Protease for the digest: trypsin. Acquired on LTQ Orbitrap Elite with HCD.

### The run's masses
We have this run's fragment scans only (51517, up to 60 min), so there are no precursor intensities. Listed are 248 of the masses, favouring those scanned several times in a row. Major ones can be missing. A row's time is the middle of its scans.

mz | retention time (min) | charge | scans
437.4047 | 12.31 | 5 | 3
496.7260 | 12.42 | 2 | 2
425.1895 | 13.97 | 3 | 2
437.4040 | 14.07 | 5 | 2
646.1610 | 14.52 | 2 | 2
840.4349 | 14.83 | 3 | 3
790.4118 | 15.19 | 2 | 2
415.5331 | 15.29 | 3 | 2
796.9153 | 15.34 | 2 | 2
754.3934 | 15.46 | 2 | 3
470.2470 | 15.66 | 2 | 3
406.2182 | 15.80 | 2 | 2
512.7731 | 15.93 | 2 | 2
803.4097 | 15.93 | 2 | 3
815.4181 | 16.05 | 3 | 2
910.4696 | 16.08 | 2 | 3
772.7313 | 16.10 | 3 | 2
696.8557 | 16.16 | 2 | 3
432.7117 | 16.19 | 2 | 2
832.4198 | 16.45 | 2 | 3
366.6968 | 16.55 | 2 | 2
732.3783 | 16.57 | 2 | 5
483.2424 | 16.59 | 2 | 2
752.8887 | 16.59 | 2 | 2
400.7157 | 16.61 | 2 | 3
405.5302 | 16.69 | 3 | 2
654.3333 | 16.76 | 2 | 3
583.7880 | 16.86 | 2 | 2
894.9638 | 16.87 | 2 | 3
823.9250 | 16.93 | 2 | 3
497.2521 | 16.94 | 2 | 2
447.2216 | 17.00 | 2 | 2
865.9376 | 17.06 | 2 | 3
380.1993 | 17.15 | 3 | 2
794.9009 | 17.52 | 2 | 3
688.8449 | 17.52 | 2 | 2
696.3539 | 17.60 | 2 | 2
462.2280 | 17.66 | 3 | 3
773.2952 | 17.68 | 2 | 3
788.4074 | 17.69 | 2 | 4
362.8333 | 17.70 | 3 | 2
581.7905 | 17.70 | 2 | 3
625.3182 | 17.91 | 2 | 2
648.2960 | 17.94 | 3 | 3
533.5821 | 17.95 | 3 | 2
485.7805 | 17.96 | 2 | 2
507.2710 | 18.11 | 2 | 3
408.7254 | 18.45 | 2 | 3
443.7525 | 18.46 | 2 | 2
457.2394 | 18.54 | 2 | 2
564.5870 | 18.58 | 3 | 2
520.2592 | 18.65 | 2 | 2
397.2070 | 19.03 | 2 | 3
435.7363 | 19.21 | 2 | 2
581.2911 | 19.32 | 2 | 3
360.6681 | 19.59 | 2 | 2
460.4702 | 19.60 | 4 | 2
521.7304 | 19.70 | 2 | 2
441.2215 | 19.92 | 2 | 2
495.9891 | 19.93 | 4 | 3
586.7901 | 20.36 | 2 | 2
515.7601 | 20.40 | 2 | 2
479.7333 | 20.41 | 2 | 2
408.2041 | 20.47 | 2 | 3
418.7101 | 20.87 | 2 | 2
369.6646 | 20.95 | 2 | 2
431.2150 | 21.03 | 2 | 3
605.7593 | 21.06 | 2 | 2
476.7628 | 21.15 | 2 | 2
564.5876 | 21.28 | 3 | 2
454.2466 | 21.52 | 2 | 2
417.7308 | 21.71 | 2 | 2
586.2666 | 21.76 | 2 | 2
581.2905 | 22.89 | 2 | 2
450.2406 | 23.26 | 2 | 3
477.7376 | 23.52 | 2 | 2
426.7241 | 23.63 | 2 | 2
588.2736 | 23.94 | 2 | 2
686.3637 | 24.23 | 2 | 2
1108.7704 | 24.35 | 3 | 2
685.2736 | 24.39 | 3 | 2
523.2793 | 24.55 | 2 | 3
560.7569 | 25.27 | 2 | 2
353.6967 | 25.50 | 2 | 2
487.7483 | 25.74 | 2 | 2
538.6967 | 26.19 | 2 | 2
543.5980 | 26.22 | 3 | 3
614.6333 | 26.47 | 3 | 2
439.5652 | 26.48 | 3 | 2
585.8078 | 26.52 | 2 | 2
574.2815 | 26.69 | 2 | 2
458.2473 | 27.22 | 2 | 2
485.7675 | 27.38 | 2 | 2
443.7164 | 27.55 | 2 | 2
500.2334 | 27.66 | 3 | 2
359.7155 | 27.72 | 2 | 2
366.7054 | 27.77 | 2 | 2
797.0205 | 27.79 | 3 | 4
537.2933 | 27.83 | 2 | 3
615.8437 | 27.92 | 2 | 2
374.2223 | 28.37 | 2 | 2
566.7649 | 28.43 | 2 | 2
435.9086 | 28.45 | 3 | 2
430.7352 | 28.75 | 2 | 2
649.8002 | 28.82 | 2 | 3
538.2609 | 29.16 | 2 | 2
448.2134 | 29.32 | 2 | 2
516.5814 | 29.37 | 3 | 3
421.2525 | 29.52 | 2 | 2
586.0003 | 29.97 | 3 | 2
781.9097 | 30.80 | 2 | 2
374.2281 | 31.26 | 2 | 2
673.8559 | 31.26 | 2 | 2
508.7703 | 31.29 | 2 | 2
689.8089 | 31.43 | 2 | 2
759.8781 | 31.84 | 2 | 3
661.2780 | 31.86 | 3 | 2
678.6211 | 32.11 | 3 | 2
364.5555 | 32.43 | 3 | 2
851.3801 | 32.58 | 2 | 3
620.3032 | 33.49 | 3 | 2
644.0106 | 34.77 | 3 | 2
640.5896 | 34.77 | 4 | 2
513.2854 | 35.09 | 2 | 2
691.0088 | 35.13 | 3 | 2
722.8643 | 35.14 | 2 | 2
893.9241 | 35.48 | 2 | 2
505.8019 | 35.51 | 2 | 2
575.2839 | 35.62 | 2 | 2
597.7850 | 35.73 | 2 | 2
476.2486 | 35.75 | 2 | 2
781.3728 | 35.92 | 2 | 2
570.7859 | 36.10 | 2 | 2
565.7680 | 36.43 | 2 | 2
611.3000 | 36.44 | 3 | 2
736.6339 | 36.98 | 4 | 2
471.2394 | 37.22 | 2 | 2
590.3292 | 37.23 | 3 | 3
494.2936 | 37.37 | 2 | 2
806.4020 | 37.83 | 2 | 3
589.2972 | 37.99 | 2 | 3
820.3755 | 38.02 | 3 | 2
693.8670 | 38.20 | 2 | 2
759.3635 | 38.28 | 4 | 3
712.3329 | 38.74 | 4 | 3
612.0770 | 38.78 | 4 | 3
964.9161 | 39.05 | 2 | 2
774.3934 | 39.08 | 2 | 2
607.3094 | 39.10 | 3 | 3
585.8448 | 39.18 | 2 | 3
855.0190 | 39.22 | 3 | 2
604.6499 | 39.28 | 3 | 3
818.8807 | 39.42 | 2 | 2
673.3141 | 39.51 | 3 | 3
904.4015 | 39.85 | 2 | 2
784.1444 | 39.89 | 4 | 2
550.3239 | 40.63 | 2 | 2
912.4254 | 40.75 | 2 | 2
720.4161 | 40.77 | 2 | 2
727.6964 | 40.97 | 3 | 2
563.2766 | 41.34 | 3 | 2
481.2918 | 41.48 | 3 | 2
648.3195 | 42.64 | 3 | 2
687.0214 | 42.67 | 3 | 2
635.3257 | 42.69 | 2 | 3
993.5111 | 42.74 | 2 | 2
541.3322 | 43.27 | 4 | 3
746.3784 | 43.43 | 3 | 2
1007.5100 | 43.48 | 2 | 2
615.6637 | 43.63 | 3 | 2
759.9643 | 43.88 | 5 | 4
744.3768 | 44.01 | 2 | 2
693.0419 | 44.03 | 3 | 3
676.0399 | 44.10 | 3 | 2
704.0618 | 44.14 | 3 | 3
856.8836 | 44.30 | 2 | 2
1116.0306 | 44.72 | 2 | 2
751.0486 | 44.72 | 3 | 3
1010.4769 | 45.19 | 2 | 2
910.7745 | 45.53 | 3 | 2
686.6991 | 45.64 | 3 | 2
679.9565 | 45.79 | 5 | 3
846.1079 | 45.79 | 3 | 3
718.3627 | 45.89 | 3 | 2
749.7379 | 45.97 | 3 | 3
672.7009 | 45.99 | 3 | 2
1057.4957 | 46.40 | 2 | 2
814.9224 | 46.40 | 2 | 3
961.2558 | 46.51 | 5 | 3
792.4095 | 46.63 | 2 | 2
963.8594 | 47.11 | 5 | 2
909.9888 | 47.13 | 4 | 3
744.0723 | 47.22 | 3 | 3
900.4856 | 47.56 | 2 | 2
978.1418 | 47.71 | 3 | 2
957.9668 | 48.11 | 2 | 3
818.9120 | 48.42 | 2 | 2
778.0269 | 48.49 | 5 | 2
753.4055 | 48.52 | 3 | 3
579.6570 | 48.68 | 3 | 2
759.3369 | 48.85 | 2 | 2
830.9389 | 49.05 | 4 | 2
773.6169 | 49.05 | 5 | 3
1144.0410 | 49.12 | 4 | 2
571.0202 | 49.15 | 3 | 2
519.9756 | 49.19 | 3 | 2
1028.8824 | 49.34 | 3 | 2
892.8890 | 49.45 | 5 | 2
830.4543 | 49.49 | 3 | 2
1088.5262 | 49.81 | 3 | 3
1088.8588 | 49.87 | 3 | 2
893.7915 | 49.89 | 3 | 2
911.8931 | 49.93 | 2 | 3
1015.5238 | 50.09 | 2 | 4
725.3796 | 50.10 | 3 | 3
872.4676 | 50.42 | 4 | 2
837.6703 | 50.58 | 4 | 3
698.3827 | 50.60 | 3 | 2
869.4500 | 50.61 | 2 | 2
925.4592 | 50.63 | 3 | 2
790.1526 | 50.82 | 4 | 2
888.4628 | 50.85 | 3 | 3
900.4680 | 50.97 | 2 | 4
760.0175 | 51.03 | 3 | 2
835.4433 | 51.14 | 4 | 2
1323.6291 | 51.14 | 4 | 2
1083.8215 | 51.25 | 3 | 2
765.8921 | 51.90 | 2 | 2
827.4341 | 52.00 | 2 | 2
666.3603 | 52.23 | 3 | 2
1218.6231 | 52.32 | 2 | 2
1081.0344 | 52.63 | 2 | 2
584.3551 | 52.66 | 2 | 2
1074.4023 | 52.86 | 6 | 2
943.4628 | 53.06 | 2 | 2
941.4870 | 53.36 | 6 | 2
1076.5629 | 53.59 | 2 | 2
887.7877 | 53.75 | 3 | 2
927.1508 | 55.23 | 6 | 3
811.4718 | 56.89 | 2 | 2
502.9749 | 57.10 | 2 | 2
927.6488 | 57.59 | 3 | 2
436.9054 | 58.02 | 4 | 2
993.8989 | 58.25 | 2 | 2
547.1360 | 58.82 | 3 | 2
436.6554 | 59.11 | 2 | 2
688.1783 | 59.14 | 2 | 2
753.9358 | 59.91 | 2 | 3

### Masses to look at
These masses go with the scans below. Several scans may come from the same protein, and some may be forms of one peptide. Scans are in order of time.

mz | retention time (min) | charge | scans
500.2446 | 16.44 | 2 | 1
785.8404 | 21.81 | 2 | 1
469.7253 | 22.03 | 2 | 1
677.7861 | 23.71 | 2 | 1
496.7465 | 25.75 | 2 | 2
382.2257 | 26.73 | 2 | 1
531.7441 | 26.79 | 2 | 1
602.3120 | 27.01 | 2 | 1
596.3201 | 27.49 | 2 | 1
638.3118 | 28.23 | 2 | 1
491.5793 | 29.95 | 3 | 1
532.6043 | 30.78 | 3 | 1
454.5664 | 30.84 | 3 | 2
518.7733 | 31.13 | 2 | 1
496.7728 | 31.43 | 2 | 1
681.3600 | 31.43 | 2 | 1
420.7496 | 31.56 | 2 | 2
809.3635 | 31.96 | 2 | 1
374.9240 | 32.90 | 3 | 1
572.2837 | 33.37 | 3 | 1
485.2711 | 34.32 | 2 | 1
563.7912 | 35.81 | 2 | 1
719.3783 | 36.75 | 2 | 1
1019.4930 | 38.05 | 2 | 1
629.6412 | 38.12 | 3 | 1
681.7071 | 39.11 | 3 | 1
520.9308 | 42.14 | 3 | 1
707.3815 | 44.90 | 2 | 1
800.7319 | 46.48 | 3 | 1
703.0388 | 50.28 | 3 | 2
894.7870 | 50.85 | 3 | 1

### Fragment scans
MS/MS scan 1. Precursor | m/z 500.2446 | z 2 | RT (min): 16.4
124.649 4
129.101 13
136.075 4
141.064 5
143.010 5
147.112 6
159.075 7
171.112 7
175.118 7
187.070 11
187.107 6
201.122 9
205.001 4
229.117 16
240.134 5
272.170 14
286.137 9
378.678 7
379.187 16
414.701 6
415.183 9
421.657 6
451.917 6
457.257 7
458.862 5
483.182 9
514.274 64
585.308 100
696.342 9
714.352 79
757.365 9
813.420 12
ID: ADVEAGANPR [very strong, 99%]
Fragment assignments: 175.12 -> y(1); 272.17 -> y(2); 457.26 -> y(4); 514.27 -> y(5); 585.31 -> y(6); 714.35 -> y(7); 813.42 -> y(8); 187.07 -> b(2); 286.14 -> b(3); 415.18 -> b(4); 696.34 -> y(7)-H2O; 159.08 -> a(2); 201.12 -> int VE-CO; 229.12 -> int VE

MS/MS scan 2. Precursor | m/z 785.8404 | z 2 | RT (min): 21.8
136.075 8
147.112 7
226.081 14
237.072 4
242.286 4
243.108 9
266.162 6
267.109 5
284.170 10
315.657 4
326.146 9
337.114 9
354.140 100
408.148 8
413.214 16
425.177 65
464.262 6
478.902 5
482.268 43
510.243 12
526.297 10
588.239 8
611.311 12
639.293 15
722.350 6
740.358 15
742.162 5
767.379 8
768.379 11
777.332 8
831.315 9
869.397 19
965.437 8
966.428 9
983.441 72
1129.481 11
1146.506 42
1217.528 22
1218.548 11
ID: (-17.03)-QNQAYNEEEPTHK [very strong, 99%]
Fragment assignments: 147.11 -> y(1); 284.17 -> y(2); 482.27 -> y(4); 611.31 -> y(5); 740.36 -> y(6); 869.40 -> y(7); 983.44 -> y(8); 1146.51 -> y(9); 1217.53 -> y(10); 226.08 -> b(2); 354.14 -> b(3); 425.18 -> b(4); 588.24 -> b(5); 831.32 -> b(7); 266.16 -> y(2)-H2O; 464.26 -> y(4)-H2O; 722.35 -> y(6)-H2O; 965.44 -> y(8)-H2O; 1129.48 -> y(9)-NH3; 337.11 -> b(3)-NH3; 408.15 -> b(4)-NH3; 326.15 -> a(3); 777.33 -> parent-NH3++; 243.11 -> int NQ; 136.08 -> immonium Y

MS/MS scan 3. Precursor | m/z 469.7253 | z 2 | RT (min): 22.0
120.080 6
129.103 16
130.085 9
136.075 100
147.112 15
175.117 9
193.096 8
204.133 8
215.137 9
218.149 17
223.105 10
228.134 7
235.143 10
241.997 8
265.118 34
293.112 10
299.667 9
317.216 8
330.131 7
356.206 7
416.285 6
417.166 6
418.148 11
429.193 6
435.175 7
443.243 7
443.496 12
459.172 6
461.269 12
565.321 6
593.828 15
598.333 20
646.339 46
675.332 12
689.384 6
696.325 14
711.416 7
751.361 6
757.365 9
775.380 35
ID: YEDDVVAK [very strong, 99%]
Fragment assignments: 147.11 -> y(1); 218.15 -> y(2); 317.22 -> y(3); 416.29 -> y(4); 646.34 -> y(6); 775.38 -> y(7); 293.11 -> b(2); 129.10 -> y(1)-H2O; 130.09 -> y(1)-NH3; 757.37 -> y(7)-H2O; 265.12 -> a(2); 330.13 -> int DDV; 429.19 -> int DDVV; 459.17 -> int EDDV; 136.08 -> immonium Y

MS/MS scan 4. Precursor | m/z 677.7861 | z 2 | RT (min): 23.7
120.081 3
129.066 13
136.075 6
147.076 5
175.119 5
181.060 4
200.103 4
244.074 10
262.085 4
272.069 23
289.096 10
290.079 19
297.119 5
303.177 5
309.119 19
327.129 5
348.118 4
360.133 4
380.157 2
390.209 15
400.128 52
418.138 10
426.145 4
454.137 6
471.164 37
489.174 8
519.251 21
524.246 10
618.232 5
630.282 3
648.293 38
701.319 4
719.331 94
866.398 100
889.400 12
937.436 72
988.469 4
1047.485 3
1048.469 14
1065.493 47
ID: Q(+0.98)C(+57.02)QAFAEESGAR [very strong, 99%]
Fragment assignments: 175.12 -> y(1); 303.18 -> y(3); 390.21 -> y(4); 519.25 -> y(5); 648.29 -> y(6); 719.33 -> y(7); 866.40 -> y(8); 937.44 -> y(9); 1065.49 -> y(10); 290.08 -> b(2); 418.14 -> b(3); 489.17 -> b(4); 630.28 -> y(6)-H2O; 701.32 -> y(7)-H2O; 1047.49 -> y(10)-H2O; 1048.47 -> y(10)-NH3; 524.25 -> y(10)-H2O++; 272.07 -> b(2)-H2O; 400.13 -> b(3)-H2O; 471.16 -> b(4)-H2O; 618.23 -> b(5)-H2O; 262.09 -> a(2); 129.07 -> int GA; 200.10 -> int QA; 289.10 -> int C(+57.02)Q; 360.13 -> int C(+57.02)QA; 120.08 -> immonium F

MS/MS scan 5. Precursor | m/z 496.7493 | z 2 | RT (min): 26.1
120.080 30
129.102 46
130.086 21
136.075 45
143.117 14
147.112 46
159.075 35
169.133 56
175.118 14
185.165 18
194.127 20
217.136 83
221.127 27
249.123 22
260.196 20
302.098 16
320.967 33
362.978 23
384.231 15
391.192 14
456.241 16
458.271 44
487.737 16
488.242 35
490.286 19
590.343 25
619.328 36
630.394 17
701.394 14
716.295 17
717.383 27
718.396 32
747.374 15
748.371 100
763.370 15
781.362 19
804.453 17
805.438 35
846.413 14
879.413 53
ID: LMEETIEK [strong, 90%]
Fragment assignments: 147.11 -> y(1); 490.29 -> y(4); 619.33 -> y(5); 748.37 -> y(6); 879.41 -> y(7); 129.10 -> y(1)-H2O; 130.09 -> y(1)-NH3; 217.14 -> a(2); 488.24 -> parent-NH3++

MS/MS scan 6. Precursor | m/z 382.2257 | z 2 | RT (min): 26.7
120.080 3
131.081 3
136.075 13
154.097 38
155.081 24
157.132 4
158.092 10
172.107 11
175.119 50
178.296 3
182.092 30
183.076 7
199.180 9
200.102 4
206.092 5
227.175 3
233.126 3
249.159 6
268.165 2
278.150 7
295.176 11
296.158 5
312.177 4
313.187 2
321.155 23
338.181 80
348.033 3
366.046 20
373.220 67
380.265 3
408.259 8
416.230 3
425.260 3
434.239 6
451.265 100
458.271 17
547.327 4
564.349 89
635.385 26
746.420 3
ID: AAGILYR [moderate, 75%] / AGAILYR [very weak, 15%]
Two adjacent residues could be the other way round.
Fragment assignments for the first candidate: 175.12 -> y(1); 338.18 -> y(2); 451.27 -> y(3); 564.35 -> y(4); 200.10 -> b(3); 313.19 -> b(4); 158.09 -> y(1)-NH3; 321.16 -> y(2)-NH3; 434.24 -> y(3)-NH3; 547.33 -> y(4)-NH3; 182.09 -> b(3)-H2O; 295.18 -> b(4)-H2O; 408.26 -> b(5)-H2O; 172.11 -> a(3); 373.22 -> parent-H2O++; 199.18 -> int IL-CO; 227.18 -> int IL; 136.08 -> immonium Y

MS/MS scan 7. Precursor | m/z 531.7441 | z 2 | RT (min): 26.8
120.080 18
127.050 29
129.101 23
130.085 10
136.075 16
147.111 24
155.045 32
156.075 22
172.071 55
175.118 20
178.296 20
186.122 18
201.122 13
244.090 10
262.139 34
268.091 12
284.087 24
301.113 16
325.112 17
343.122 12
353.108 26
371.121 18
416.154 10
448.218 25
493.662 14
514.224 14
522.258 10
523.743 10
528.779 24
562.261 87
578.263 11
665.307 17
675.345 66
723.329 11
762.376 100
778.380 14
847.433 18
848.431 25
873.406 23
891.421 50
ID: GNESINWDK [very strong, 99%]
Fragment assignments: 147.11 -> y(1); 262.14 -> y(2); 448.22 -> y(3); 562.26 -> y(4); 675.35 -> y(5); 762.38 -> y(6); 891.42 -> y(7); 172.07 -> b(2); 301.11 -> b(3); 129.10 -> y(1)-H2O; 130.09 -> y(1)-NH3; 873.41 -> y(7)-H2O; 155.05 -> b(2)-NH3; 284.09 -> b(3)-NH3; 371.12 -> b(4)-NH3; 201.12 -> int SI; 244.09 -> int NE; 416.15 -> int NWD

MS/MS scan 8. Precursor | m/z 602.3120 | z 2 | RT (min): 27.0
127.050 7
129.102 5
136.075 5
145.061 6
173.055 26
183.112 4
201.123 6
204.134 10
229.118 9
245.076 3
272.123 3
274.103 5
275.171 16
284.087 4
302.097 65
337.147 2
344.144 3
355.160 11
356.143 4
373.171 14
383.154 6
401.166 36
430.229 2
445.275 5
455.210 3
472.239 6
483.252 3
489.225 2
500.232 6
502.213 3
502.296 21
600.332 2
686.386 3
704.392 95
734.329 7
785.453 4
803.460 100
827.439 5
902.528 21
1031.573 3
ID: GDEVVTTGGIAGK [very strong, 99%]
Fragment assignments: 204.13 -> y(2); 275.17 -> y(3); 445.28 -> y(5); 502.30 -> y(6); 704.39 -> y(8); 803.46 -> y(9); 902.53 -> y(10); 1031.57 -> y(11); 173.06 -> b(2); 302.10 -> b(3); 401.17 -> b(4); 500.23 -> b(5); 129.10 -> y(1)-H2O; 686.39 -> y(8)-H2O; 785.45 -> y(9)-H2O; 284.09 -> b(3)-H2O; 383.15 -> b(4)-H2O; 145.06 -> a(2); 274.10 -> a(3); 373.17 -> a(4); 472.24 -> a(5); 183.11 -> int VT-H2O; 201.12 -> int VT; 229.12 -> int EV; 245.08 -> int DE; 344.14 -> int DEV

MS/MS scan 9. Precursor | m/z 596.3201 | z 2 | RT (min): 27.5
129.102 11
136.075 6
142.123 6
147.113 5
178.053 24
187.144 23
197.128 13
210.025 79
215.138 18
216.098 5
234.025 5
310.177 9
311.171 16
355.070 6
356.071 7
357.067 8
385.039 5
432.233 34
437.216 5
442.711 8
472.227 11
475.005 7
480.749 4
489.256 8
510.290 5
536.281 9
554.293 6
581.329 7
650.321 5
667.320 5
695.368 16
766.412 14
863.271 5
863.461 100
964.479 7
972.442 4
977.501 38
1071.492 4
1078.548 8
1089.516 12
ID: LTNPANATVYK [very strong, 99%]
Fragment assignments: 147.11 -> y(1); 310.18 -> y(2); 510.29 -> y(4); 581.33 -> y(5); 695.37 -> y(6); 766.41 -> y(7); 863.46 -> y(8); 432.23 -> y(8)++; 977.50 -> y(9); 489.26 -> y(9)++; 1078.55 -> y(10); 215.14 -> b(2); 129.10 -> y(1)-H2O; 480.75 -> y(9)-NH3++; 197.13 -> b(2)-H2O; 311.17 -> b(3)-H2O; 187.14 -> a(2); 216.10 -> int TN; 554.29 -> int PANATV; 136.08 -> immonium Y

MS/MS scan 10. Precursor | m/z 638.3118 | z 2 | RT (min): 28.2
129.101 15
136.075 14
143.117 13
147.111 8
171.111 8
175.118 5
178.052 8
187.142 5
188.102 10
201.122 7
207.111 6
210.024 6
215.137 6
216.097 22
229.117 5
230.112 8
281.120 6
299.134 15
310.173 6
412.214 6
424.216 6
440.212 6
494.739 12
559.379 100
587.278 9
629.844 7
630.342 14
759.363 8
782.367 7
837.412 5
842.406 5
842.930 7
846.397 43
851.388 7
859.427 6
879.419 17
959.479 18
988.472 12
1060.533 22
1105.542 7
ID: NTTLSTAYNYK [very strong, 99%]
Fragment assignments: 147.11 -> y(1); 310.17 -> y(2); 424.22 -> y(3); 587.28 -> y(4); 759.36 -> y(6); 846.40 -> y(7); 959.48 -> y(8); 1060.53 -> y(9); 216.10 -> b(2); 129.10 -> y(1)-H2O; 299.13 -> b(3)-H2O; 412.21 -> b(4)-H2O; 188.10 -> a(2); 136.08 -> immonium Y

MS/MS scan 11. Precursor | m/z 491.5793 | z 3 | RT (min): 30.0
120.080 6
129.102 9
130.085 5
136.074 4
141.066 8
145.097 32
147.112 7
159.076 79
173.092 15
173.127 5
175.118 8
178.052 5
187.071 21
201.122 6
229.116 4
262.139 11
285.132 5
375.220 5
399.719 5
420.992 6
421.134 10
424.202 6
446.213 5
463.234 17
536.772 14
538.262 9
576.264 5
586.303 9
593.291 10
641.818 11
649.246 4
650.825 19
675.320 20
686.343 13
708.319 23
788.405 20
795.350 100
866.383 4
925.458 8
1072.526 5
ID: TAEVFHLHYAER [very strong, 99%]
Fragment assignments: 175.12 -> y(1); 538.26 -> y(4); 675.32 -> y(5); 788.41 -> y(6); 925.46 -> y(7); 463.23 -> y(7)++; 1072.53 -> y(8); 536.77 -> y(8)++; 586.30 -> y(9)++; 650.83 -> y(10)++; 686.34 -> y(11)++; 173.09 -> b(2); 641.82 -> y(10)-H2O++; 145.10 -> a(2); 120.08 -> immonium F; 136.07 -> immonium Y

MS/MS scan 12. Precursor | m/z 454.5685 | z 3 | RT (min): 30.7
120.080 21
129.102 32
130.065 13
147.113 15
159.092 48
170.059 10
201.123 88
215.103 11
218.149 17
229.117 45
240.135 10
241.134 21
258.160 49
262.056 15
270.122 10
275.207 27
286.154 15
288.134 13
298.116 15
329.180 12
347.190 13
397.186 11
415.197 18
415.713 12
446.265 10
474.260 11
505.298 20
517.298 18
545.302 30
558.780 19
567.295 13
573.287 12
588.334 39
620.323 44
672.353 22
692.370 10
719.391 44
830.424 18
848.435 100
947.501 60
ID: VEWVEVDTEKK [very strong, 99%]
Fragment assignments: 147.11 -> y(1); 275.21 -> y(2); 505.30 -> y(4); 620.32 -> y(5); 719.39 -> y(6); 848.44 -> y(7); 947.50 -> y(8); 474.26 -> y(8)++; 567.30 -> y(9)++; 229.12 -> b(2); 415.20 -> b(3); 129.10 -> y(1)-H2O; 830.42 -> y(7)-H2O; 415.71 -> y(7)-H2O++; 558.78 -> y(9)-NH3++; 397.19 -> b(3)-H2O; 201.12 -> a(2); 215.10 -> int VD; 258.16 -> int WV-CO; 286.15 -> int WV; 159.09 -> immonium W

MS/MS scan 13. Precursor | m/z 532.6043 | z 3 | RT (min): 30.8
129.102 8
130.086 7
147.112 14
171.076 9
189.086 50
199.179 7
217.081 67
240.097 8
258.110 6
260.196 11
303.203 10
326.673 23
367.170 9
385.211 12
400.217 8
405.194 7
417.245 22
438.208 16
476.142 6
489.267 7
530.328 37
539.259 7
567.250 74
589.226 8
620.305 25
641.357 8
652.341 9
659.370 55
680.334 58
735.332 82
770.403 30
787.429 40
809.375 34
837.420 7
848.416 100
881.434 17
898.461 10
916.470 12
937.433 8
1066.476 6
ID: ASAHAEIEQELNGVK [very strong, 99%]
Fragment assignments: 147.11 -> y(1); 303.20 -> y(3); 417.25 -> y(4); 530.33 -> y(5); 659.37 -> y(6); 787.43 -> y(7); 916.47 -> y(8); 367.17 -> b(4); 438.21 -> b(5); 567.25 -> b(6); 680.33 -> b(7); 809.38 -> b(8); 405.19 -> b(8)++; 937.43 -> b(9); 1066.48 -> b(10); 129.10 -> y(1)-H2O; 130.09 -> y(1)-NH3; 400.22 -> y(4)-NH3; 641.36 -> y(6)-H2O; 770.40 -> y(7)-NH3; 385.21 -> y(7)-H2O++; 898.46 -> y(8)-H2O; 539.26 -> a(6); 652.34 -> a(7); 240.10 -> int EQ-H2O; 258.11 -> int EQ

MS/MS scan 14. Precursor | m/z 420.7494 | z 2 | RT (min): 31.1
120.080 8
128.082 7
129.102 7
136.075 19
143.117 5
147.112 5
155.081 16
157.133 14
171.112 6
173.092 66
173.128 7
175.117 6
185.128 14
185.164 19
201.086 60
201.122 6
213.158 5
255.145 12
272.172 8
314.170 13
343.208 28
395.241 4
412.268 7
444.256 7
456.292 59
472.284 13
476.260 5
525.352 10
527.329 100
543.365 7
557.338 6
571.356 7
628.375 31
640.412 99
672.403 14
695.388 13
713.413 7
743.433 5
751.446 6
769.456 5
ID: AELALARP [very strong, 99%]
Fragment assignments: 272.17 -> y(2); 343.21 -> y(3); 456.29 -> y(4); 527.33 -> y(5); 640.41 -> y(6); 769.46 -> y(7); 201.09 -> b(2); 314.17 -> b(3); 255.15 -> y(2)-NH3; 751.45 -> y(7)-H2O; 173.09 -> a(2); 157.13 -> int LA-CO; 185.13 -> int LA; 412.27 -> int ALAR

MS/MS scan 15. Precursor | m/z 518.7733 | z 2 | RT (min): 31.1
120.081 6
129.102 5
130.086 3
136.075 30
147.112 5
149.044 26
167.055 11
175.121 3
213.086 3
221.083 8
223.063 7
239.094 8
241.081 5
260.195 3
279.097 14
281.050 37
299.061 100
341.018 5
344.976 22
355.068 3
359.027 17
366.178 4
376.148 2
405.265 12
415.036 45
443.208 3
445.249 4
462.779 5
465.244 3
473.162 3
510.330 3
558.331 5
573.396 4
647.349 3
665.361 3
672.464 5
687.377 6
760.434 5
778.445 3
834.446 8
ID: TTFELAAQR [strong, 90%]
Fragment assignments: 175.12 -> y(1); 445.25 -> y(4); 558.33 -> y(5); 687.38 -> y(6); 834.45 -> y(7); 120.08 -> immonium F
Likely interfering peptide: LDHVVTIIK, charge 2, m/z 519.32; its peaks: 147.11 -> y(1); 260.20 -> y(2); 366.18 -> b(3); 465.24 -> b(4); 573.40 -> y(5); 665.36 -> b(6); 672.46 -> y(6); 778.45 -> b(7)

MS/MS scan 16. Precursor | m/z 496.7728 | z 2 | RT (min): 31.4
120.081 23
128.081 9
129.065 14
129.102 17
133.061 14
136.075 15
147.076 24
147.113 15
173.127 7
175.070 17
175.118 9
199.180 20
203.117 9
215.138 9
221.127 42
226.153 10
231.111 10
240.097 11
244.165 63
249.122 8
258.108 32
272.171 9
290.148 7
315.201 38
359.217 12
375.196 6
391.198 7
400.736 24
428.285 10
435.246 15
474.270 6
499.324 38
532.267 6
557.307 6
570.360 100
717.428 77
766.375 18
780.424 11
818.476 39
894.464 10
ID: SSTFAAIAPK [very strong, 99%]
Fragment assignments: 147.11 -> y(1); 244.17 -> y(2); 315.20 -> y(3); 428.29 -> y(4); 499.32 -> y(5); 570.36 -> y(6); 717.43 -> y(7); 359.22 -> y(7)++; 818.48 -> y(8); 175.07 -> b(2); 129.10 -> y(1)-H2O; 226.15 -> y(2)-H2O; 400.74 -> y(8)-H2O++; 258.11 -> b(3)-H2O; 147.08 -> a(2); 221.13 -> int TF-CO; 231.11 -> int TF-H2O; 249.12 -> int TF; 290.15 -> int FAA; 391.20 -> int TFAA; 120.08 -> immonium F

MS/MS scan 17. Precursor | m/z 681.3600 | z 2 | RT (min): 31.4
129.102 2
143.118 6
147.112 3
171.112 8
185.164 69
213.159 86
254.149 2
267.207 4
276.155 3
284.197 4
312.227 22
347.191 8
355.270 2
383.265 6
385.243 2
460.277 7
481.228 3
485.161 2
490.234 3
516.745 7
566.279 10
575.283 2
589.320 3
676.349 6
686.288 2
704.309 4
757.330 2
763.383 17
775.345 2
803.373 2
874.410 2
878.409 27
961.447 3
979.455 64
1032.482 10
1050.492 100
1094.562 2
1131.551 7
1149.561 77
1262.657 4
ID: VLVATDSSELAEK [very strong, 99%]
Fragment assignments: 147.11 -> y(1); 276.16 -> y(2); 347.19 -> y(3); 460.28 -> y(4); 589.32 -> y(5); 676.35 -> y(6); 763.38 -> y(7); 878.41 -> y(8); 979.46 -> y(9); 490.23 -> y(9)++; 1050.49 -> y(10); 1149.56 -> y(11); 575.28 -> y(11)++; 213.16 -> b(2); 312.23 -> b(3); 383.27 -> b(4); 129.10 -> y(1)-H2O; 961.45 -> y(9)-H2O; 481.23 -> y(9)-H2O++; 1032.48 -> y(10)-H2O; 516.75 -> y(10)-H2O++; 1131.55 -> y(11)-H2O; 566.28 -> y(11)-H2O++; 185.16 -> a(2); 355.27 -> a(4); 143.12 -> int VA-CO; 171.11 -> int VA; 284.20 -> int LVA; 385.24 -> int LVAT

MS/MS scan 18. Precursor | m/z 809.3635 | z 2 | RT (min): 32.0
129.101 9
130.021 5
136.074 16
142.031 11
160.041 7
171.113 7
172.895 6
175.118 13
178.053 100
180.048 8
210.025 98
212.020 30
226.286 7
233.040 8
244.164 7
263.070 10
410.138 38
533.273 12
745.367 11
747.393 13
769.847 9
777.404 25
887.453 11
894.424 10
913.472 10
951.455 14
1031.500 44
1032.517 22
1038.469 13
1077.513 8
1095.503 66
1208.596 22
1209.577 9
ID: FDM(+15.99)IGSGM(+15.99)TLTQER [very strong, 99%]
Fragment assignments: 175.12 -> y(1); 533.27 -> y(4); 747.39 -> y(6); 894.42 -> y(7); 951.46 -> y(8); 1038.47 -> y(9); 1095.50 -> y(10); 1208.60 -> y(11); 410.14 -> b(3); 887.45 -> y(8)-CH4SO; 1077.51 -> y(10)-H2O

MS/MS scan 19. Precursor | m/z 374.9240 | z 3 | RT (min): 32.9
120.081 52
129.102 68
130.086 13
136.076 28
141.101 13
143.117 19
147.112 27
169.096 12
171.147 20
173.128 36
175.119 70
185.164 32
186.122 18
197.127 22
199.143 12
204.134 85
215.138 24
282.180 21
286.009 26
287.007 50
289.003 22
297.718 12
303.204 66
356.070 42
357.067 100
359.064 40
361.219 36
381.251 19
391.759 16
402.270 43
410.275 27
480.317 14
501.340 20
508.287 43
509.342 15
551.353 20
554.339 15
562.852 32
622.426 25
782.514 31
ID: VIKPALVVVGK [very strong, 99%]
Fragment assignments: 147.11 -> y(1); 204.13 -> y(2); 303.20 -> y(3); 402.27 -> y(4); 501.34 -> y(5); 782.51 -> y(8); 391.76 -> y(8)++; 509.34 -> b(5); 622.43 -> b(6); 129.10 -> y(1)-H2O; 130.09 -> y(1)-NH3; 186.12 -> y(2)-H2O; 480.32 -> b(10)-NH3++; 185.16 -> a(2); 282.18 -> int PAL; 381.25 -> int PALV; 410.28 -> int IKPA

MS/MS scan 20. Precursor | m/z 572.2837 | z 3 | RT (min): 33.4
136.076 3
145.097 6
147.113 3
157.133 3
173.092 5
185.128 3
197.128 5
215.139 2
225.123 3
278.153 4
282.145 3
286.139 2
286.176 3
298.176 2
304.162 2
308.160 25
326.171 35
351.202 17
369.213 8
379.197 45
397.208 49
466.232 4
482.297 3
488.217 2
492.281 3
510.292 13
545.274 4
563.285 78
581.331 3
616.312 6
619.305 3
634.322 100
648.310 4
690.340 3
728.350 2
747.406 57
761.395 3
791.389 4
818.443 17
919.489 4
ID: AHPDVQIYTASIDER [strong, 90%]
Fragment assignments: 304.16 -> y(2); 619.31 -> y(5); 690.34 -> y(6); 791.39 -> y(7); 648.31 -> b(6); 761.40 -> b(7); 136.08 -> immonium Y

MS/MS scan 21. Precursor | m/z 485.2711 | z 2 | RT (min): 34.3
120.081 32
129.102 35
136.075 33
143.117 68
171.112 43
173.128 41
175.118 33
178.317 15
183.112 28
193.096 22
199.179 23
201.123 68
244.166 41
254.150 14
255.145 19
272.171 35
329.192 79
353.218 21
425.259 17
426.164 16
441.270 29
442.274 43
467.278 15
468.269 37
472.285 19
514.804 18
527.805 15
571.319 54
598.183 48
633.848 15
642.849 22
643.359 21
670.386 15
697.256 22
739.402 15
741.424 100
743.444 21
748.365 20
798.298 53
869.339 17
ID: EVGLELGPR [very strong, 99%]
Fragment assignments: 175.12 -> y(1); 272.17 -> y(2); 329.19 -> y(3); 442.27 -> y(4); 571.32 -> y(5); 741.42 -> y(7); 255.15 -> y(2)-NH3; 201.12 -> a(2)

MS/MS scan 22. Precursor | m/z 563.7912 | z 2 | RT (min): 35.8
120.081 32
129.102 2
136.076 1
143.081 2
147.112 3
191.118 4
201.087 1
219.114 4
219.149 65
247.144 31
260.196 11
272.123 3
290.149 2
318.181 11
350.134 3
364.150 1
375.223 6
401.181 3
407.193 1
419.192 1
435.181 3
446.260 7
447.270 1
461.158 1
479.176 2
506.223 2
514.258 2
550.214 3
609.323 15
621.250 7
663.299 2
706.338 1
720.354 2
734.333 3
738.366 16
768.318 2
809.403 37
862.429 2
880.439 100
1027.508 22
ID: VFAAEYADLK [very strong, 99%]
Fragment assignments: 147.11 -> y(1); 260.20 -> y(2); 375.22 -> y(3); 446.26 -> y(4); 609.32 -> y(5); 738.37 -> y(6); 809.40 -> y(7); 880.44 -> y(8); 1027.51 -> y(9); 514.26 -> y(9)++; 247.14 -> b(2); 318.18 -> b(3); 129.10 -> y(1)-H2O; 720.35 -> y(6)-H2O; 862.43 -> y(8)-H2O; 219.15 -> a(2); 143.08 -> int AA; 191.12 -> int FA-CO; 201.09 -> int AE; 219.11 -> int FA; 272.12 -> int AAE; 290.15 -> int FAA; 350.13 -> int YAD; 364.15 -> int AEY; 419.19 -> int FAAE; 479.18 -> int EYAD; 120.08 -> immonium F; 136.08 -> immonium Y

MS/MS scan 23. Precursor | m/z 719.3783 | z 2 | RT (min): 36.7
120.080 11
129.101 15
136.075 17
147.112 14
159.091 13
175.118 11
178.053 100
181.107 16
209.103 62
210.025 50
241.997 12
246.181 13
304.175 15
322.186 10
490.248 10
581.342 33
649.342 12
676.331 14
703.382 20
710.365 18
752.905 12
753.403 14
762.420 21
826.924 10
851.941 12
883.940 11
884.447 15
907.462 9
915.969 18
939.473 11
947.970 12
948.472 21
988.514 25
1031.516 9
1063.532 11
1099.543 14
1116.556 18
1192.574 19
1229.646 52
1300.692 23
ID: HALQGAALWDEVK [very strong, 99%]
Fragment assignments: 147.11 -> y(1); 246.18 -> y(2); 490.25 -> y(4); 676.33 -> y(5); 988.51 -> y(9); 1116.56 -> y(10); 1229.65 -> y(11); 1300.69 -> y(12); 209.10 -> b(2); 322.19 -> b(3); 649.34 -> b(7); 762.42 -> b(8); 1063.53 -> b(10); 1192.57 -> b(11); 129.10 -> y(1)-H2O; 1099.54 -> y(10)-NH3; 304.18 -> b(3)-H2O; 181.11 -> a(2); 710.37 -> parent-H2O++; 159.09 -> immonium W

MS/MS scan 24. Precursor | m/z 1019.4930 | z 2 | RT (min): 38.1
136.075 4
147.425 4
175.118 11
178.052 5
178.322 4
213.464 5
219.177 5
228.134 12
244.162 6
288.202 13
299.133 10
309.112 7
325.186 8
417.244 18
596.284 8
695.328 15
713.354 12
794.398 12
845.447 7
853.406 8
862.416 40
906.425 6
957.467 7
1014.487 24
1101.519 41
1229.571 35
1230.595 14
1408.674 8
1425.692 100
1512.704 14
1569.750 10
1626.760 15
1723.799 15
ID: INSPGGSPVQSGYVYDEIR [very strong, 99%]
Fragment assignments: 175.12 -> y(1); 288.20 -> y(2); 417.24 -> y(3); 695.33 -> y(5); 794.40 -> y(6); 957.47 -> y(7); 1014.49 -> y(8); 1101.52 -> y(9); 1229.57 -> y(10); 1425.69 -> y(12); 713.35 -> y(12)++; 1569.75 -> y(14); 1626.76 -> y(15); 862.42 -> y(16)++; 228.13 -> b(2); 1408.67 -> y(12)-NH3; 853.41 -> y(16)-H2O++; 299.13 -> int NSP; 325.19 -> int PVQ; 136.08 -> immonium Y

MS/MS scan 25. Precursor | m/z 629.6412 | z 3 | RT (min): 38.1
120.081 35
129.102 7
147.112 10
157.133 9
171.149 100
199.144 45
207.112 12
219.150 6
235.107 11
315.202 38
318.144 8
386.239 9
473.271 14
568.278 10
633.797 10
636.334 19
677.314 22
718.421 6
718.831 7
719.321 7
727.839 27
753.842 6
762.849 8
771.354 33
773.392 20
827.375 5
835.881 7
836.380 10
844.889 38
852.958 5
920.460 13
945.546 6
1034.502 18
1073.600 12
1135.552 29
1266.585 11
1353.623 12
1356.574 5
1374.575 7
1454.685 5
ID: VVFSTSMTNFHYSAPAK [very strong, 99%]
Fragment assignments: 147.11 -> y(1); 315.20 -> y(3); 386.24 -> y(4); 473.27 -> y(5); 636.33 -> y(6); 773.39 -> y(7); 920.46 -> y(8); 1034.50 -> y(9); 1135.55 -> y(10); 568.28 -> y(10)++; 1266.59 -> y(11); 633.80 -> y(11)++; 1353.62 -> y(12); 677.31 -> y(12)++; 727.84 -> y(13)++; 771.35 -> y(14)++; 844.89 -> y(15)++; 199.14 -> b(2); 129.10 -> y(1)-H2O; 718.83 -> y(13)-H2O++; 719.32 -> y(13)-NH3++; 762.85 -> y(14)-NH3++; 835.88 -> y(15)-H2O++; 836.38 -> y(15)-NH3++; 171.15 -> a(2); 207.11 -> int FS-CO; 235.11 -> int FS; 120.08 -> immonium F

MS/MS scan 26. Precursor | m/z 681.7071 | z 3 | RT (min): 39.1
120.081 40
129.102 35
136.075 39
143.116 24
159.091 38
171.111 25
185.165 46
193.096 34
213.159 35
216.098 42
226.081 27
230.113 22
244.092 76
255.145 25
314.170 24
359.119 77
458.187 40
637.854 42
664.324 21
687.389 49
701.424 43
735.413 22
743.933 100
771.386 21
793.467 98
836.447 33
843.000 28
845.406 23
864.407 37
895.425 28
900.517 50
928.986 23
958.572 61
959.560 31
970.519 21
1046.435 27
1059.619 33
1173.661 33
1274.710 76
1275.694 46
ID: NEDVVLVTNTGSLTLSRPK [very strong, 99%]
Fragment assignments: 701.42 -> y(6); 958.57 -> y(9); 1059.62 -> y(10); 1173.66 -> y(11); 1274.71 -> y(12); 637.85 -> y(12)++; 687.39 -> y(13)++; 743.93 -> y(14)++; 793.47 -> y(15)++; 843.00 -> y(16)++; 900.52 -> y(17)++; 244.09 -> b(2); 359.12 -> b(3); 458.19 -> b(4); 129.10 -> y(1)-H2O; 735.41 -> y(14)-NH3++; 226.08 -> b(2)-H2O; 216.10 -> a(2); 185.17 -> int VL-CO; 213.16 -> int VL; 314.17 -> int DVV

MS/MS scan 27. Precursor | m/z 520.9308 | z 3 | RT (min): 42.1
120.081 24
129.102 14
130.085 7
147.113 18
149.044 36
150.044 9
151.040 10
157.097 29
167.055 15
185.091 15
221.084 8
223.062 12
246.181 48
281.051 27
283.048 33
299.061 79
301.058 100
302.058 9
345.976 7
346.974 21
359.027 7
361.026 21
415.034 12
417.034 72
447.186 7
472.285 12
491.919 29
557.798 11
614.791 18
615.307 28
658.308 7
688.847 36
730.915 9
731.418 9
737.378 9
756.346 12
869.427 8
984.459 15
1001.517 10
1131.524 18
ID: SPFDINSWRPDVK [very strong, 99%]
Fragment assignments: 147.11 -> y(1); 246.18 -> y(2); 1001.52 -> y(8); 557.80 -> y(9)++; 615.31 -> y(10)++; 688.85 -> y(11)++; 737.38 -> y(12)++; 491.92 -> y(12)+++; 185.09 -> b(2); 447.19 -> b(4); 658.31 -> b(11)++; 129.10 -> y(1)-H2O; 130.09 -> y(1)-NH3; 157.10 -> a(2); 120.08 -> immonium F

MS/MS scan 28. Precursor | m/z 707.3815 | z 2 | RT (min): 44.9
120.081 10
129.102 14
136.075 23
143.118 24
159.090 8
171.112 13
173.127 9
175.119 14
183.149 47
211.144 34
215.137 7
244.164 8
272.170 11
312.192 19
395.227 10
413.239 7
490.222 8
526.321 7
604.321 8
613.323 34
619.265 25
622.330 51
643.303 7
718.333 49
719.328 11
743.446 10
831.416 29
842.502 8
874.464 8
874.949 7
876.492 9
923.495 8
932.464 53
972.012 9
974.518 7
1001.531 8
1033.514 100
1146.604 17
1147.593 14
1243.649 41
ID: AVPLTTLVEEADR [very strong, 99%]
Fragment assignments: 175.12 -> y(1); 490.22 -> y(4); 619.27 -> y(5); 718.33 -> y(6); 831.42 -> y(7); 932.46 -> y(8); 1033.51 -> y(9); 1146.60 -> y(10); 1243.65 -> y(11); 622.33 -> y(11)++; 171.11 -> b(2); 613.32 -> y(11)-H2O++; 143.12 -> a(2); 183.15 -> int PL-CO; 211.14 -> int PL; 215.14 -> int LT; 312.19 -> int PLT; 413.24 -> int PLTT; 526.32 -> int PLTTL

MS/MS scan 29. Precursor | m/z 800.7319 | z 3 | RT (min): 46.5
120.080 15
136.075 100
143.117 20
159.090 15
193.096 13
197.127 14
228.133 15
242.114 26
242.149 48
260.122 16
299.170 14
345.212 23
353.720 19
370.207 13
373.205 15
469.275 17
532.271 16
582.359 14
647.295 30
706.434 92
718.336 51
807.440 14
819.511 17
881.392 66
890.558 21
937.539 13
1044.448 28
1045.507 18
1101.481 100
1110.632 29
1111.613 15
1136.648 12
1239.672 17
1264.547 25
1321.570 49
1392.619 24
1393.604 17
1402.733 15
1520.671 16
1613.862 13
ID: GALIGAVVAGAGAAGYGYYADQQEK [very strong, 99%]
Fragment assignments: 532.27 -> y(4); 647.30 -> y(5); 718.34 -> y(6); 881.39 -> y(7); 1044.45 -> y(8); 1101.48 -> y(9); 1264.55 -> y(10); 1321.57 -> y(11); 1392.62 -> y(12); 1520.67 -> y(14); 242.15 -> b(3); 582.36 -> b(7); 937.54 -> b(12); 1136.65 -> b(15); 228.13 -> int GAV; 299.17 -> int VAGA; 136.08 -> immonium Y
Likely interfering peptide: TTGIVM(+15.99)DSGDGVTHTVPIYEGYALPHAILR, charge 4, m/z 800.66; its peaks: 260.12 -> b(3); 373.21 -> b(4); 706.43 -> y(6); 819.51 -> y(7); 890.56 -> y(8); 1110.63 -> y(10); 1239.67 -> y(11)

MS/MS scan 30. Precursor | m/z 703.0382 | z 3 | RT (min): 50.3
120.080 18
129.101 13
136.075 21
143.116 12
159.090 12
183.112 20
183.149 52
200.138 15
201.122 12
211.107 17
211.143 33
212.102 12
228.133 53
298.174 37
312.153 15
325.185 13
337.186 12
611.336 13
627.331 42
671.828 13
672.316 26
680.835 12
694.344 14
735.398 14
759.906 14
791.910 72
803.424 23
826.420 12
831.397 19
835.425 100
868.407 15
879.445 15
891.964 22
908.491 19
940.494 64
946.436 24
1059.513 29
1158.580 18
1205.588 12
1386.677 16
ID: INPLSPVDLVIDHSVM(+15.99)VDK [very strong, 99%]
Fragment assignments: 694.34 -> y(6); 831.40 -> y(7); 946.44 -> y(8); 1059.51 -> y(9); 1158.58 -> y(10); 1386.68 -> y(12); 791.91 -> y(14)++; 835.43 -> y(15)++; 891.96 -> y(16)++; 940.49 -> y(17)++; 228.13 -> b(2); 325.19 -> b(3); 129.10 -> y(1)-H2O; 627.33 -> y(11)-H2O++; 759.91 -> y(14)-CH4SO++; 803.42 -> y(15)-CH4SO++; 826.42 -> y(15)-H2O++; 908.49 -> y(17)-CH4SO++; 211.11 -> b(2)-NH3; 200.14 -> a(2); 183.11 -> int LS-H2O; 183.15 -> int PL-CO; 201.12 -> int LS; 211.14 -> int PL; 212.10 -> int NP; 298.17 -> int PLS; 312.15 -> int PVD

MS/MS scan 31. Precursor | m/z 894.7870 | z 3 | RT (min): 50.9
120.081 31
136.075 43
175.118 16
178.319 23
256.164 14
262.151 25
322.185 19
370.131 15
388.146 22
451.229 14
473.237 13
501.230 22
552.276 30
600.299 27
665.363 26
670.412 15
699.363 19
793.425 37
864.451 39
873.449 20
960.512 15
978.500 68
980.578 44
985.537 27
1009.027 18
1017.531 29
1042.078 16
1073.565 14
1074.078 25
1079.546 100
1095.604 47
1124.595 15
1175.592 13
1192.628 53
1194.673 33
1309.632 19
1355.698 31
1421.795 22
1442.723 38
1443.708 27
ID: ASGGDIVVANENLSYLTNAQLTEFR [strong, 90%]
Fragment assignments: 175.12 -> y(1); 322.19 -> y(2); 451.23 -> y(3); 552.28 -> y(4); 665.36 -> y(5); 793.43 -> y(6); 864.45 -> y(7); 978.50 -> y(8); 1079.55 -> y(9); 1192.63 -> y(10); 1355.70 -> y(11); 1442.72 -> y(12); 388.15 -> b(5); 501.23 -> b(6); 600.30 -> b(7); 699.36 -> b(8); 1175.59 -> y(10)-NH3; 370.13 -> b(5)-H2O; 1309.63 -> b(14)-H2O; 473.24 -> a(6); 120.08 -> immonium F; 136.08 -> immonium Y

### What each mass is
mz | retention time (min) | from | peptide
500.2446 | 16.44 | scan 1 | ADVEAGANPR
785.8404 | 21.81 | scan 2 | (-17.03)-QNQAYNEEEPTHK
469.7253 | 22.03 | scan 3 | YEDDVVAK
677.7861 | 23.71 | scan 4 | Q(+0.98)C(+57.02)QAFAEESGAR
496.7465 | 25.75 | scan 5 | LMEETIEK
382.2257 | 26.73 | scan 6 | AAGILYR (uncertain)
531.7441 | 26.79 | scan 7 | GNESINWDK
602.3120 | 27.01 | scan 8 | GDEVVTTGGIAGK
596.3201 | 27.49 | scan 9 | LTNPANATVYK
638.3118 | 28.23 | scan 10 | NTTLSTAYNYK
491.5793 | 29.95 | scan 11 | TAEVFHLHYAER
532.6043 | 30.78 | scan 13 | ASAHAEIEQELNGVK
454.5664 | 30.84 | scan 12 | VEWVEVDTEKK
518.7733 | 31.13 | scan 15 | TTFELAAQR
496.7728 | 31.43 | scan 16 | SSTFAAIAPK
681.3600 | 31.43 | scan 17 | VLVATDSSELAEK
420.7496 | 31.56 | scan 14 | AELALARP
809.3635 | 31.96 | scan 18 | FDM(+15.99)IGSGM(+15.99)TLTQER
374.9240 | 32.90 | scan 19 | VIKPALVVVGK
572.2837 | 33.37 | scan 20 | AHPDVQIYTASIDER
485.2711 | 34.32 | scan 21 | EVGLELGPR
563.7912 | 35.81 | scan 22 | VFAAEYADLK
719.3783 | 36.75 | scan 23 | HALQGAALWDEVK
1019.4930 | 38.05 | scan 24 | INSPGGSPVQSGYVYDEIR
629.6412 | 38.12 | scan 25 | VVFSTSMTNFHYSAPAK
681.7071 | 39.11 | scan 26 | NEDVVLVTNTGSLTLSRPK
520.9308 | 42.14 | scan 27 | SPFDINSWRPDVK
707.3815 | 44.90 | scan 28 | AVPLTTLVEEADR
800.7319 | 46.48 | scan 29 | GALIGAVVAGAGAAGYGYYADQQEK
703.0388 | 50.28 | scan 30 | INPLSPVDLVIDHSVM(+15.99)VDK
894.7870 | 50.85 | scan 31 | ASGGDIVVANENLSYLTNAQLTEFR